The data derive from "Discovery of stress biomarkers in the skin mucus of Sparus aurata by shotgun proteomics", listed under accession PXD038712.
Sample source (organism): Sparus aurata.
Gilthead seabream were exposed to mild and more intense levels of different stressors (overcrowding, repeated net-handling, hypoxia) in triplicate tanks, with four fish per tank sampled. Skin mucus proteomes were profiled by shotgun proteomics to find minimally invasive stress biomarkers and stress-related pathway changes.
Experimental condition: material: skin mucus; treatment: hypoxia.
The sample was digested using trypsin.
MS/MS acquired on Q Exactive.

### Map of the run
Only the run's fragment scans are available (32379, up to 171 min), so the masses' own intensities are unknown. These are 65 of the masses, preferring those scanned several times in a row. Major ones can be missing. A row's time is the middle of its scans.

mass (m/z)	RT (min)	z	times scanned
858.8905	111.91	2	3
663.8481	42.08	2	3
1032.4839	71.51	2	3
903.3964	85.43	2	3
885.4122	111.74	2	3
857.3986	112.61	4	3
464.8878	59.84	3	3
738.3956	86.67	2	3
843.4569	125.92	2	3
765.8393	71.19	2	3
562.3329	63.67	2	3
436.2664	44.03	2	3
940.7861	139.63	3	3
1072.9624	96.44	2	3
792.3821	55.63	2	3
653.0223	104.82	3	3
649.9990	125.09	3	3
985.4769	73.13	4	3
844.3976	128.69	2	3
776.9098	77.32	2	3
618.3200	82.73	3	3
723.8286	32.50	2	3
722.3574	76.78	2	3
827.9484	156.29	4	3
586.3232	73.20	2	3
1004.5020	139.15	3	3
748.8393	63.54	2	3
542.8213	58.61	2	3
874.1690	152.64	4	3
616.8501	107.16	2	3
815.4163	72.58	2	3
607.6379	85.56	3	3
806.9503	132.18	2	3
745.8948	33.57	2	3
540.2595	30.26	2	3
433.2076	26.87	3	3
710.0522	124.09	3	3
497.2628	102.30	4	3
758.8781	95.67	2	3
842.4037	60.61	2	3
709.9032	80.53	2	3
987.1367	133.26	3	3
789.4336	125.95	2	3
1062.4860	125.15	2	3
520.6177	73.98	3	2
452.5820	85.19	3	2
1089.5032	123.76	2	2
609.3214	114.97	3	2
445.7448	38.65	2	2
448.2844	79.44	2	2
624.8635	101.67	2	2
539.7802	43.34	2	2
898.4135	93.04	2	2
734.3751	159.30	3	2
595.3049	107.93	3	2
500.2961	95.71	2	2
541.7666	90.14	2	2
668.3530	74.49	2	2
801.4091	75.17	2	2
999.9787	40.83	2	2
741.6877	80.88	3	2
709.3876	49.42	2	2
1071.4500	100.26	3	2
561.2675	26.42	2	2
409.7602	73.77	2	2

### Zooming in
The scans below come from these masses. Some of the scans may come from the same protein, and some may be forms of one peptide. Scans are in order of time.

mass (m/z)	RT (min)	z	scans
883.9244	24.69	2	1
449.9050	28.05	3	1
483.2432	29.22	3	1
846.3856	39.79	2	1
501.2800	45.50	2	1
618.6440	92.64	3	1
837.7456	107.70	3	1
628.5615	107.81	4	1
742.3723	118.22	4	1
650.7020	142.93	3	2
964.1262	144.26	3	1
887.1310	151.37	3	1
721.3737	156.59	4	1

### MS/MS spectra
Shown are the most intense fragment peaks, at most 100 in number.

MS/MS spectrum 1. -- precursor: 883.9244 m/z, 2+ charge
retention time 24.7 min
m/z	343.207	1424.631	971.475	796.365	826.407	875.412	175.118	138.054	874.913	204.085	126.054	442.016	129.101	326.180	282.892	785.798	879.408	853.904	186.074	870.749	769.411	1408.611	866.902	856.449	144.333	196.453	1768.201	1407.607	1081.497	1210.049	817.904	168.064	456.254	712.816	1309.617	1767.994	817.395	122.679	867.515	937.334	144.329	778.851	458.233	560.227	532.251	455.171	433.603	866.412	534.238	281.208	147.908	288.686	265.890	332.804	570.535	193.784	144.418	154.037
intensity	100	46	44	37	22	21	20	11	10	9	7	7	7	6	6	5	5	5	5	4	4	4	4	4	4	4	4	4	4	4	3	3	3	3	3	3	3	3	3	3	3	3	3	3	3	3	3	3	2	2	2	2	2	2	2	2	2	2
Annotated peaks: y1 at 175.12, y3-NH3 at 326.18, y3 at 343.21, b4 at 456.25, y4 at 458.23, y10-H2O^2 at 532.25, b13^2 at 712.82, y7 at 796.37, y15-H2O^2 at 817.40, y15-H2O^2 M+1 at 817.90, y15^2 at 826.41, b8 at 856.45, prec-H2O^2 at 874.91, prec-NH3^2 at 875.41, b9 at 971.48, y10 at 1081.50, b12 at 1309.62, b13-NH3 at 1407.61, b13-NH3 M+1 at 1408.61, b13 at 1424.63
Suggested sequence: DALRETAVDHSNDPAR (prob. 99%)
From: T-complex protein 1 subunit beta (CCT2, A0A671W8P1)

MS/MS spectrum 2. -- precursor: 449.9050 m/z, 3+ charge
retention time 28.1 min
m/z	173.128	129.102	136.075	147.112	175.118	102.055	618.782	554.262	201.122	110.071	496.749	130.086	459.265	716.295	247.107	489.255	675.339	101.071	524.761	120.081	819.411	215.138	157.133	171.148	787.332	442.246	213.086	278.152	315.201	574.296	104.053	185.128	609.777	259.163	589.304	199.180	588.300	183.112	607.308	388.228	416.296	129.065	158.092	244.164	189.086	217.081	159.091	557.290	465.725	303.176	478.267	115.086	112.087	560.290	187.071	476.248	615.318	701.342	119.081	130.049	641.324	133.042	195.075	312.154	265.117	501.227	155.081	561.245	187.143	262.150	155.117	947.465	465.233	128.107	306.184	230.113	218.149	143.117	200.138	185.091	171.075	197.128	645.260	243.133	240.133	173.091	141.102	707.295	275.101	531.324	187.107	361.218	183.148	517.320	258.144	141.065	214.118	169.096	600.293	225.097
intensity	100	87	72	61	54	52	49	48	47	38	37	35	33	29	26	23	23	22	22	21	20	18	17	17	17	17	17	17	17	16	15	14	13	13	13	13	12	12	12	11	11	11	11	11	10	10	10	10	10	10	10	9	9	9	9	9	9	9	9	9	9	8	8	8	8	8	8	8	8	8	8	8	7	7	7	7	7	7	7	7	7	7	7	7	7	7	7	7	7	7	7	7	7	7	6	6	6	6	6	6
Annotated peaks: Q immonium at 101.07, R-NH3 immonium at 112.09, y1-H2O at 129.10, y1-NH3 at 130.09, C(cam) immonium at 133.04, y1 at 147.11, a2 at 173.13, b2-H2O at 183.11, y3-NH3^2 at 200.14, b2 at 201.12, y3 at 416.30, y7-H2O^2 at 465.23, y7-NH3^2 at 465.73, y8^2 at 524.76, y4 at 531.32, y9^2 at 574.30, y6 at 819.41, y7 at 947.47
Suggested sequence: SLVTQC(+57.02)QDLRK (prob. 99%)
From: Rac/Cdc42 guanine nucleotide exchange factor 6 (ARHGEF6, A0A671V1Y2)

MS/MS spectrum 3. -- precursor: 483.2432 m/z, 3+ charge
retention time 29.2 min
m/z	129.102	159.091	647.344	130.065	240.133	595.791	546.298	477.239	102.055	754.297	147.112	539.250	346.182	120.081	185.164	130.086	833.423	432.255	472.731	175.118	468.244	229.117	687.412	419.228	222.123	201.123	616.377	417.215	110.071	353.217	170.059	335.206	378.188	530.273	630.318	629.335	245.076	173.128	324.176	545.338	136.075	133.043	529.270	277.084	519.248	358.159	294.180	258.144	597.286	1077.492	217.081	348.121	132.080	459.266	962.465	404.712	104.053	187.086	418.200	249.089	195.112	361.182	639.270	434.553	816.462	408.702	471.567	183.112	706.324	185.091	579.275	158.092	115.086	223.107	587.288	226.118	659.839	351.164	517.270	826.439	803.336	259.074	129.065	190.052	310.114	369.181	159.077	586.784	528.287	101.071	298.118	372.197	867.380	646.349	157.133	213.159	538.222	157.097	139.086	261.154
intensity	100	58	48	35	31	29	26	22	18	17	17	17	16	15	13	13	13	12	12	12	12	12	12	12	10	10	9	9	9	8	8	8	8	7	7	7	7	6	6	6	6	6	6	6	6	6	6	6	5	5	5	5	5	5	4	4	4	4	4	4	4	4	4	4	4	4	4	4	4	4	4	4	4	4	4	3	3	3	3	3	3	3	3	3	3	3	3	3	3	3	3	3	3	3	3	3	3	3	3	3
Annotated peaks: a1 at 102.06, y1-H2O at 129.10, y1-NH3 at 130.09, y1 at 147.11, W immonium at 159.09, internal LD-CO at 201.12, internal DE-CO at 217.08, internal LD at 229.12, b2-H2O at 240.13, internal DE at 245.08, b2 at 258.14, y5^2 at 324.18, b3-H2O at 353.22, internal LDE at 358.16, internal TNR at 372.20, y6-NH3^2 at 408.70, y6^2 at 417.22, y3 at 432.26, b4-H2O at 468.24, y7-H2O^2 at 472.73, prec-H2O^3 at 477.24, y4-H2O at 528.29, y4-NH3 at 529.27, y8^2 at 539.25, y4 at 546.30, b9^2 at 586.78, b9^2 M+1 at 587.29, y9^2 at 595.79, b5-H2O at 597.29, y5-H2O at 629.34, y5-NH3 at 630.32, y5 at 647.34, y10^2 at 659.84, y6 at 833.42, y7 at 962.47, y8 at 1077.49
Suggested sequence: EKLDEWTNREK (prob. 99%)
From: Leukocyte elastase inhibitor (SERPINB1, A0A671VW89)

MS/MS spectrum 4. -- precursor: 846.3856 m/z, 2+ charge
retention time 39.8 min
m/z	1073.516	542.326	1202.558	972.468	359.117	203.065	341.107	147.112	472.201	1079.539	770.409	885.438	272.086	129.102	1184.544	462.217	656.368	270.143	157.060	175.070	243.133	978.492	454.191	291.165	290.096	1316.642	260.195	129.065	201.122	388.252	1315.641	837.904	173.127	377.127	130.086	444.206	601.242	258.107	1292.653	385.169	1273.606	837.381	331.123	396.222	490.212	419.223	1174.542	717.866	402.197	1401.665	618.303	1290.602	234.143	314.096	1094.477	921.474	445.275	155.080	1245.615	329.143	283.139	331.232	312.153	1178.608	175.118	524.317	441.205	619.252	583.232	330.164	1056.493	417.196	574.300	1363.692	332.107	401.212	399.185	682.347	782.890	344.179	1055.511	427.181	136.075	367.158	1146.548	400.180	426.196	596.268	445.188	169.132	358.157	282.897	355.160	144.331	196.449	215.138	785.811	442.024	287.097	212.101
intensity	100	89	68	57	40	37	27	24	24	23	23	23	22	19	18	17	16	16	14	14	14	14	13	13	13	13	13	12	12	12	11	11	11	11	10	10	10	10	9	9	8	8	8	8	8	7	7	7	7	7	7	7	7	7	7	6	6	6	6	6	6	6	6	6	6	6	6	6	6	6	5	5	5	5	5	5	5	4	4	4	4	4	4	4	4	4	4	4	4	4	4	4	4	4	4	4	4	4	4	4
Annotated peaks: internal GA at 129.07, y1-H2O at 129.10, y1-NH3 at 130.09, y1 at 147.11, internal PG at 155.08, internal SL-CO at 173.13, a2 at 175.07, internal SL at 201.12, b2 at 203.07, internal NP at 212.10, internal LE-CO at 215.14, internal LE at 243.13, y2 at 260.20, b3-H2O at 272.09, internal PGGA at 283.14, b3 at 290.10, internal SLE-H2O at 312.15, internal SLE at 330.16, y3 at 331.23, internal LET at 344.18, b4-H2O at 359.12, b4 at 377.13, y4 at 388.25, internal PGGAL at 396.22, internal SSLE at 417.20, y5 at 445.28, a5 at 462.22, b5-H2O at 472.20, b5 at 490.21, y6 at 542.33, b6-H2O at 601.24, b6 at 619.25, y7 at 656.37, y8 at 770.41, prec-H2O^2 at 837.38, y9 at 885.44, y10 at 972.47, y11-H2O at 1055.51, y11-NH3 at 1056.49, y11 at 1073.52, y12-H2O at 1184.54, y12 at 1202.56, y13 at 1315.64, y13 M+1 at 1316.64
Suggested sequence: SDSSLETSDNNPGGALK (prob. 99%)
From: Inositol polyphosphate-5-phosphatase F (INPP5F, A0A671Y1V9)

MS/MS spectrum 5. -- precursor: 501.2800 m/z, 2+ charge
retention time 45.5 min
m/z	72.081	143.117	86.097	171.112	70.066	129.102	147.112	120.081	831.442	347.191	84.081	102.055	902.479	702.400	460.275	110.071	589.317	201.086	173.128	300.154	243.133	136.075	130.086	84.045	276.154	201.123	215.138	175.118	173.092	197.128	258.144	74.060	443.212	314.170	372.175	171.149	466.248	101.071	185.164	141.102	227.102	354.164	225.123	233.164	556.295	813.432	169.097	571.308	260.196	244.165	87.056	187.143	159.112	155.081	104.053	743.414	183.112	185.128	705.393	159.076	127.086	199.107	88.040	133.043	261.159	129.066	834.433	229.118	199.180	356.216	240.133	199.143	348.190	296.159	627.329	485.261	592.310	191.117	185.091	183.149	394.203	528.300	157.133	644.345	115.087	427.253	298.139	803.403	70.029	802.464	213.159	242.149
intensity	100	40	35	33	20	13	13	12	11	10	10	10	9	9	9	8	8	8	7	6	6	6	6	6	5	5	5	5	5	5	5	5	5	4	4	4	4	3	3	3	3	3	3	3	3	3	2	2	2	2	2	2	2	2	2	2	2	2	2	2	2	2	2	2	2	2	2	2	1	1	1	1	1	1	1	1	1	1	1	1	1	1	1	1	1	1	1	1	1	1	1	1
Annotated peaks: V immonium at 72.08, E-H2O immonium at 84.05, K-NH3 immonium at 84.08, L/I immonium at 86.10, E immonium at 102.06, y1-H2O at 129.10, y1-NH3 at 130.09, a2 at 143.12, y1 at 147.11, internal LA-CO at 157.13, b2 at 171.11, internal AE-CO at 173.09, internal LA at 185.13, internal AE at 201.09, internal EI-CO at 215.14, internal EI-H2O at 225.12, internal EI at 243.13, y2-H2O at 258.14, y2 at 276.15, internal AEI-H2O at 296.16, b3 at 300.15, internal AEI at 314.17, y3 at 347.19, internal EIE-H2O at 354.16, internal IEL at 356.22, internal EIE at 372.18, internal IELA at 427.25, internal AEIE at 443.21, y4 at 460.28, internal EIEL at 485.26, y5-H2O at 571.31, y5 at 589.32, y6 at 702.40, y7-H2O at 813.43, y7 at 831.44, y8 at 902.48
Suggested sequence: VAEIELAEK (prob. 99%)
From: T-complex protein 1 subunit beta (CCT2, A0A671W8P1)

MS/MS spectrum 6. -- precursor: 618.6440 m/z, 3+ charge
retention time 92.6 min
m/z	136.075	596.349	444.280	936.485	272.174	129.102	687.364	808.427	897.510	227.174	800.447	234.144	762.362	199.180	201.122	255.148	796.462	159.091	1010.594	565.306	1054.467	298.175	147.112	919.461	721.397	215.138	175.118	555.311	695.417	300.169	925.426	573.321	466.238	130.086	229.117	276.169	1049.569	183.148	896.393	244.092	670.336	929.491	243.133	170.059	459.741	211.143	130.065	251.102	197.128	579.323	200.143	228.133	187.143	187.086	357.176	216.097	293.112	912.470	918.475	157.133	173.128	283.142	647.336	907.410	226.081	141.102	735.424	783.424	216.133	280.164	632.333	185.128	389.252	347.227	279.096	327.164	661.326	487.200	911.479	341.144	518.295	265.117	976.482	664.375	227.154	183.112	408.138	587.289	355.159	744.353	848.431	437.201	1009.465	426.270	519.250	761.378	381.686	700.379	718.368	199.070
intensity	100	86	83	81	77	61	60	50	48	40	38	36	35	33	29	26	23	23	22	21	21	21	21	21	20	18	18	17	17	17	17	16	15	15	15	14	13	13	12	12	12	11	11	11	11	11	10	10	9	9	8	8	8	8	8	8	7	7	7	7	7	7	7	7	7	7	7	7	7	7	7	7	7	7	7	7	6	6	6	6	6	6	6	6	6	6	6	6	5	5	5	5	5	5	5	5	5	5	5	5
Annotated peaks: y1-H2O at 129.10, y1-NH3 at 130.09, Y immonium at 136.08, y1 at 147.11, y2-H2O at 216.13, y2 at 234.14, b2 at 276.17, internal PLS-H2O at 280.16, internal PLS at 298.18, internal NEP at 341.14, y3 at 347.23, internal ELN at 357.18, b6^2 at 381.69, b3 at 389.25, internal EDY at 408.14, y4-H2O at 426.27, y4 at 444.28, internal LEED at 487.20, b4 at 518.30, y5-H2O at 555.31, y5 at 573.32, b5 at 647.34, y6-NH3 at 670.34, y6 at 687.36, b6-H2O at 744.35, b6 at 762.36, y7-NH3 at 783.42, y7 at 800.45, b7-H2O at 907.41, y8-H2O at 911.48, y8-NH3 at 912.47, b7 at 925.43, y8 at 929.49, b8 at 1054.47
Suggested sequence: FKLEEDYELNEPLSK (prob. 99%)
From: Leukocyte elastase inhibitor (SERPINB1, A0A671VW89)

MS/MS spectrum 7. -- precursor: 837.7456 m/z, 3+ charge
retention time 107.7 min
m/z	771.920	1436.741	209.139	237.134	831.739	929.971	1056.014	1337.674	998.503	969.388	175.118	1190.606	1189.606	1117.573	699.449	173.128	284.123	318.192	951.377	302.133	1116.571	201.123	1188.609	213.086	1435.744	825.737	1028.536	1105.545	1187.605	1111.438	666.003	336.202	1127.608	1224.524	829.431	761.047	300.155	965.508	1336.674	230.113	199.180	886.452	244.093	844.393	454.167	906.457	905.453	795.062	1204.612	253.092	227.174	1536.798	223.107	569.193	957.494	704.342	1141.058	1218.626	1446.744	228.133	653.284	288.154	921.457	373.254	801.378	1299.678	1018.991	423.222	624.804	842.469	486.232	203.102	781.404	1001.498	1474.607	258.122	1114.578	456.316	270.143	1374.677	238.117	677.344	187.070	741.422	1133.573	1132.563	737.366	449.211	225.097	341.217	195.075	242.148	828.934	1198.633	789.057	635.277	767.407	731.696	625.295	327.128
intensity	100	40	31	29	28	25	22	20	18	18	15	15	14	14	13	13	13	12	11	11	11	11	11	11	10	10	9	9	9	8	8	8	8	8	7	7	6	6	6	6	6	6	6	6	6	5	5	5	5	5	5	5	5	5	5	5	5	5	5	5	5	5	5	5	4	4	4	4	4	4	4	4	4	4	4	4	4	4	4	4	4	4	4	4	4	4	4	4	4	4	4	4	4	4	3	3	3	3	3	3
Annotated peaks: y1 at 175.12, a2 at 203.10, b2-H2O at 213.09, b3-H2O at 284.12, b3 at 302.13, internal NDP at 327.13, internal LLN at 341.22, internal DHSN at 454.17, a6 at 625.30, b6-H2O at 635.28, b6 at 653.28, y6 at 699.45, y19^3 at 737.37, y20^3 at 761.05, y13^2 at 771.92, y14^2 at 829.43, prec-H2O^3 at 831.74, y15^2 at 886.45, y16-NH3^2 at 921.46, y16^2 at 929.97, b9-H2O at 951.38, b9 at 969.39, y17^2 at 998.50, y18^2 at 1056.01, y19^2 at 1105.55, y20^2 at 1141.06
Suggested sequence: ETAVDHSNDPARFQEDLLNIAR (prob. 99%)
From: T-complex protein 1 subunit beta (CCT2, A0A671W8P1)

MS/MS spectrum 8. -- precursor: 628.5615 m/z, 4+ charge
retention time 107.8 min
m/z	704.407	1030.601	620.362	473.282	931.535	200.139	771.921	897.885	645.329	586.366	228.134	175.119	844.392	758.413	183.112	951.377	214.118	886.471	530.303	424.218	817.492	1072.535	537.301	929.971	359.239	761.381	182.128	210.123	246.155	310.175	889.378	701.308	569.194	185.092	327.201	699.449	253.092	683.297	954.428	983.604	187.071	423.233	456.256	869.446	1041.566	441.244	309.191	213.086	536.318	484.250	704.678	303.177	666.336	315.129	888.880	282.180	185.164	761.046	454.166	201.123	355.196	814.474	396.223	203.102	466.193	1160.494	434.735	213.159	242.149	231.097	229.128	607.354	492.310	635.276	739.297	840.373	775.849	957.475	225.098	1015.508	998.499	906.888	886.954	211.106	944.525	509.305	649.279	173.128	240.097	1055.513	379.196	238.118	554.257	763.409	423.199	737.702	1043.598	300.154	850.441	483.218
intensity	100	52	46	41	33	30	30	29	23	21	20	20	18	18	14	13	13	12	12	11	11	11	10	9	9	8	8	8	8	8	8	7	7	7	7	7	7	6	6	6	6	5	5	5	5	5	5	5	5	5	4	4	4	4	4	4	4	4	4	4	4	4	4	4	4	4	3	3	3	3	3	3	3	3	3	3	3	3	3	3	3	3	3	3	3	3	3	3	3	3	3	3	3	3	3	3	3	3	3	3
Same neutral mass as scan 7, in a different charge state and at about the same time. Shared peaks include scan 7's y1, y6, y13^2, y16^2, y17^2 and y20^3.
Annotated peaks: y1 at 175.12, a2 at 203.10, b2-H2O at 213.09, y2-NH3 at 229.13, b2 at 231.10, y2 at 246.16, y3 at 359.24, internal AVDH at 423.20, internal DHSN at 454.17, y4-NH3 at 456.26, y4 at 473.28, y5 at 586.37, b6-H2O at 635.28, y6 at 699.45, y20^3 at 761.05, y20^3 M+1 at 761.38, y13-NH3^2 at 763.41, y13^2 at 771.92, b14-H2O^2 at 775.85, y7 at 814.47, b15-H2O^2 at 840.37, b16-H2O^2 at 897.89, b16^2 at 906.89, y16^2 at 929.97, b9-H2O at 951.38, b17-H2O^2 at 954.43, y17^2 at 998.50
Suggested sequence: ETAVDHSNDPARFQEDLLNIAR (prob. 99%)
From: T-complex protein 1 subunit beta (CCT2, A0A671W8P1)
Probable co-eluting peptide: QADSVAELGEQIDNLQR/3 at m/z 629.32, with y2 at 303.18, b3 at 315.13, y4 at 530.30, y5 at 645.33, b7 at 701.31, y6 at 758.41, y7 at 886.47, y8 at 1015.51, y9 at 1072.54

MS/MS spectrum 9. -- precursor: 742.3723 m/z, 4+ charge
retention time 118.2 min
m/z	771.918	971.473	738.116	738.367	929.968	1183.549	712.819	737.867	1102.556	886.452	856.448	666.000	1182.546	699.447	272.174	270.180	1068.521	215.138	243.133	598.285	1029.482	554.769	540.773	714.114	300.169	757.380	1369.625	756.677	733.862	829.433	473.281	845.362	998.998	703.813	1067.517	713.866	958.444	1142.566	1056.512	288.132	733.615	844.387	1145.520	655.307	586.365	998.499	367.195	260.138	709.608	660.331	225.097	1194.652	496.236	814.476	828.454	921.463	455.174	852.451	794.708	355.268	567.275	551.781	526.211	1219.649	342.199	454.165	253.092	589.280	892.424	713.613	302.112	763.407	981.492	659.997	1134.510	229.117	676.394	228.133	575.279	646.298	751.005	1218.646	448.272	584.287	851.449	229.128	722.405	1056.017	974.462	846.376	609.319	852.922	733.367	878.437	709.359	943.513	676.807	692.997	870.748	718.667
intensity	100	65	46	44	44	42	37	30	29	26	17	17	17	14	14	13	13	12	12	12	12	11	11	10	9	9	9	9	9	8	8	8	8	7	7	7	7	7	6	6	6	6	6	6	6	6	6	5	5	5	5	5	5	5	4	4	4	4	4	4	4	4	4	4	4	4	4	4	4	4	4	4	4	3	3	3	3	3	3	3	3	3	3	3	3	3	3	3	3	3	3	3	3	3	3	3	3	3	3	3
Compared with scan 8, the neutral mass is about 455.24 Da heavier. Shared peaks include that scan's y4, y5, y6, y7, y13^2, y16^2 and y17^2. Moved by the same mass, divided by the ion's charge: that scan's b16^2 to 1134.51 (b20^2 here).
Annotated peaks: internal HS at 225.10, internal LN at 228.13, internal DL at 229.12, y2-NH3 at 229.13, internal DH at 253.09, internal DLL at 342.20, internal DHSN at 454.17, y4 at 473.28, b10^2 at 554.77, y5 at 586.37, b11-H2O^2 at 589.28, b11^2 at 598.29, b12-H2O^2 at 646.30, b12^2 at 655.31, y17^3 at 666.00, y6 at 699.45, b13-H2O^2 at 703.81, b13^2 at 712.82, y25^4 at 713.61, y25^4 M+1 at 713.87, y25^4 M+2 at 714.11, prec-H2O^4 at 737.87, prec-NH3^4 at 738.12, prec-NH3^4 M+1 at 738.37, b20^3 at 756.68, b7 at 757.38, y13-NH3^2 at 763.41, y13^2 at 771.92, y7 at 814.48, a8 at 828.45, y14^2 at 829.43, b8 at 856.45, y15^2 at 886.45, y16-NH3^2 at 921.46, y16^2 at 929.97, y8 at 943.51, b9 at 971.47, y17^2 at 998.50, y17^2 M+1 at 999.00, y18^2 at 1056.02, y18^2 M+1 at 1056.51, b20^2 at 1134.51, b21-NH3^2 at 1182.55, y10 at 1218.65, y10 M+1 at 1219.65
Suggested sequence: DALRETAVDHSNDPARFQEDLLNIAR (prob. 99%)
From: T-complex protein 1 subunit beta (CCT2, A0A671W8P1)

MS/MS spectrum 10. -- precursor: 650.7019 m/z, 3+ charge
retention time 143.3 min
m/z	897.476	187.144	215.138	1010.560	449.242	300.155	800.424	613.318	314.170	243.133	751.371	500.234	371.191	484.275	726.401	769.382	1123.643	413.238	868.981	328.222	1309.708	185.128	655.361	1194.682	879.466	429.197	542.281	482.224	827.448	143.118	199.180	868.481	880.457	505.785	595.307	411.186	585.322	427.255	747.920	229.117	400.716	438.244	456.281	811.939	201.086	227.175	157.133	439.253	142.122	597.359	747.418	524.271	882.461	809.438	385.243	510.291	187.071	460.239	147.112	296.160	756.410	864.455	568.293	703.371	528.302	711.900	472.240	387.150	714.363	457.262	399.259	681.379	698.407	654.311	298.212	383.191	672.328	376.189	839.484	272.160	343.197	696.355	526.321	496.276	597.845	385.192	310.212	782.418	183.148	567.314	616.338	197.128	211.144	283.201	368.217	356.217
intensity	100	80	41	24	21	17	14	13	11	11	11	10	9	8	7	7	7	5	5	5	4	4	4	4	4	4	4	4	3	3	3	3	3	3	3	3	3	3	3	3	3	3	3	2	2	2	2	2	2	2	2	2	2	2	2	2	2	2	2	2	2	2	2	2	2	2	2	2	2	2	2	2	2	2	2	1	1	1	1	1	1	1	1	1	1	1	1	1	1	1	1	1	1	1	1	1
Annotated peaks: -
Suggested sequence: unknown

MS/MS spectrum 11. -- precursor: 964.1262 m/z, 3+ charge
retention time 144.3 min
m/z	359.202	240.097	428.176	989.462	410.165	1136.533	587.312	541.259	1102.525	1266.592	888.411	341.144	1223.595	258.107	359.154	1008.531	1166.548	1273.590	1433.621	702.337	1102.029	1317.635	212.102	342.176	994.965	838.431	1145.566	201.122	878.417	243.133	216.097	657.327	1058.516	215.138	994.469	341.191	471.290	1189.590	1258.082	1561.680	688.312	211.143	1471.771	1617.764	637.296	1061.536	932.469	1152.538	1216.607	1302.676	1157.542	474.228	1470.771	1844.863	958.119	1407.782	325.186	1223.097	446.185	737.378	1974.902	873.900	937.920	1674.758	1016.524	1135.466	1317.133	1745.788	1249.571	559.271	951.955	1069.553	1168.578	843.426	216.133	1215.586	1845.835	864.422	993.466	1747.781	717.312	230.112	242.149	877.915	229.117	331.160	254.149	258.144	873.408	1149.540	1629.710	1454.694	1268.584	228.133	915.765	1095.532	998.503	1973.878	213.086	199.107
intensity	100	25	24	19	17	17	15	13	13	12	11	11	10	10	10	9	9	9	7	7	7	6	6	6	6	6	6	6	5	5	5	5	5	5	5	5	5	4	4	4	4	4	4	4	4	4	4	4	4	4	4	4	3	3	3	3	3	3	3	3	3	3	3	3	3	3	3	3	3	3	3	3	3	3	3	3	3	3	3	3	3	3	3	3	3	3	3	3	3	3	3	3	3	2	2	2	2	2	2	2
Annotated peaks: b2 at 216.10, y6 at 737.38, y7 at 838.43, y18-NH3^2 at 932.47, prec-H2O^3 at 958.12, y9 at 1008.53, b12-H2O at 1249.57
Suggested sequence: TNYGLNMSEGTVGNMAELGITESFQVK (prob. 60%)
From: T-complex protein 1 subunit beta (CCT2, A0A671W8P1), if the peptide is right

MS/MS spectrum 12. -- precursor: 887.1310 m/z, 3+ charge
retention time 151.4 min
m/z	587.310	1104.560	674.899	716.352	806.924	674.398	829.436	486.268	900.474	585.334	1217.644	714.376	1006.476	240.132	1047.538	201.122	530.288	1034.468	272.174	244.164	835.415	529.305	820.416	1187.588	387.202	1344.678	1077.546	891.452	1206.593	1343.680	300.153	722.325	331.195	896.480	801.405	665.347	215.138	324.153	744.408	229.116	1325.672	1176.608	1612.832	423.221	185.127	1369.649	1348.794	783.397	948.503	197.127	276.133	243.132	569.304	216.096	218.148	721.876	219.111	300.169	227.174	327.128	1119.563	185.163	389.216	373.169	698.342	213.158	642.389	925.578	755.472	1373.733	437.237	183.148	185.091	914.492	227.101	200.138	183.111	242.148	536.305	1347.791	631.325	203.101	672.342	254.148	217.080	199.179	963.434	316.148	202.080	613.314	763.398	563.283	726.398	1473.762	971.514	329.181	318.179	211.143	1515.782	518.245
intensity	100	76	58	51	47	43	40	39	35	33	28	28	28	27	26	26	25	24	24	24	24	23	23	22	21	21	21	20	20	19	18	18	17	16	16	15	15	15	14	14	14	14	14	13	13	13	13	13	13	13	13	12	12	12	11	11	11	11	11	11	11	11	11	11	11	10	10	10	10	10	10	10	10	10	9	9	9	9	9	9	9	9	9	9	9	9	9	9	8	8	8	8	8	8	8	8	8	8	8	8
Annotated peaks: -
Suggested sequence: no peptide assigned

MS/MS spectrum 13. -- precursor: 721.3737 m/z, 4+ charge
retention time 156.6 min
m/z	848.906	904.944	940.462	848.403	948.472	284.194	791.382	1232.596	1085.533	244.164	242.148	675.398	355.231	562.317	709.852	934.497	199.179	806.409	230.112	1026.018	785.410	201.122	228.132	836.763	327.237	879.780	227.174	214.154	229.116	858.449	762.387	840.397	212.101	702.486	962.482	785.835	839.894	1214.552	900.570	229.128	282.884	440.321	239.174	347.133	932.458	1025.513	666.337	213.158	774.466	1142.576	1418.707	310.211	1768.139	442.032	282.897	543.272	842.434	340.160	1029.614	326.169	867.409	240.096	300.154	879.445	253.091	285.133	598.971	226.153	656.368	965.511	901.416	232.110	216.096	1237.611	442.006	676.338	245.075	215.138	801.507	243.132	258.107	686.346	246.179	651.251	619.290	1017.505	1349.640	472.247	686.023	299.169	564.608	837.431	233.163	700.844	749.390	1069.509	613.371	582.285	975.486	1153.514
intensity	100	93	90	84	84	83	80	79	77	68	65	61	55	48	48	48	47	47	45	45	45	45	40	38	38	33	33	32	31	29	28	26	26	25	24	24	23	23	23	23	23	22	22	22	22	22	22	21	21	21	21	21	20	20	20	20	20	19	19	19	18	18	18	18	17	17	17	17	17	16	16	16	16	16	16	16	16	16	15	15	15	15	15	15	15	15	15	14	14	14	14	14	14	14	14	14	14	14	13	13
Annotated peaks: b3-H2O at 212.10, b3 at 230.11, y2 at 246.18, b4-H2O at 340.16, y5 at 562.32, b6-NH3 at 582.29, y6 at 675.40, y18^3 at 686.02, y7 at 774.47, y22^3 at 842.43, y8 at 934.50, y20^2 at 1142.58
Suggested sequence: GATQQILDEAERSLHDALC(+57.02)VLSQTVK (prob. 90%)
From: T-complex protein 1 subunit beta (CCT2, A0A671W8P1)
Probable co-eluting peptide: LGLALNYSVFHYEIANNPK/3 at m/z 721.71, with y2 at 244.16, b3 at 284.19, b4 at 355.23, y4 at 472.25, y6 at 656.37, y7 at 785.41, y8 at 948.47, y9 at 1085.53, y10 at 1232.60

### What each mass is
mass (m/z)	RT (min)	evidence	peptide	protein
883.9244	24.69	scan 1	DALRETAVDHSNDPAR	CCT2
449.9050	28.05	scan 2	SLVTQC(+57.02)QDLRK	ARHGEF6
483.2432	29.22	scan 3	EKLDEWTNREK	SERPINB1
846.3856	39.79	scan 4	SDSSLETSDNNPGGALK	INPP5F
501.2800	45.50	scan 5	VAEIELAEK	CCT2
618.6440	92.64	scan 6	FKLEEDYELNEPLSK	SERPINB1
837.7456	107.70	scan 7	ETAVDHSNDPARFQEDLLNIAR	CCT2
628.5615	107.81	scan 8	ETAVDHSNDPARFQEDLLNIAR	CCT2
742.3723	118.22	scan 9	DALRETAVDHSNDPARFQEDLLNIAR	CCT2
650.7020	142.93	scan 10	no label	-
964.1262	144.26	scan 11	TNYGLNMSEGTVGNMAELGITESFQVK (uncertain)	CCT2, if the peptide is right
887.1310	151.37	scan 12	no label	-
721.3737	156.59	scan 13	GATQQILDEAERSLHDALC(+57.02)VLSQTVK	CCT2

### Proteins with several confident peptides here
- Scans 1, 5, 7, 8, 9 and 13: 5 peptides of T-complex protein 1 subunit beta (CCT2, A0A671W8P1). These scans cover residues 139-164, 264-272 and 377-402 of its 535 residues. Scan 11 may belong here too.
- Scans 3 and 6: 2 peptides of Leukocyte elastase inhibitor (SERPINB1, A0A671VW89). These scans cover residues 310-320 and 334-348 of its 437 residues.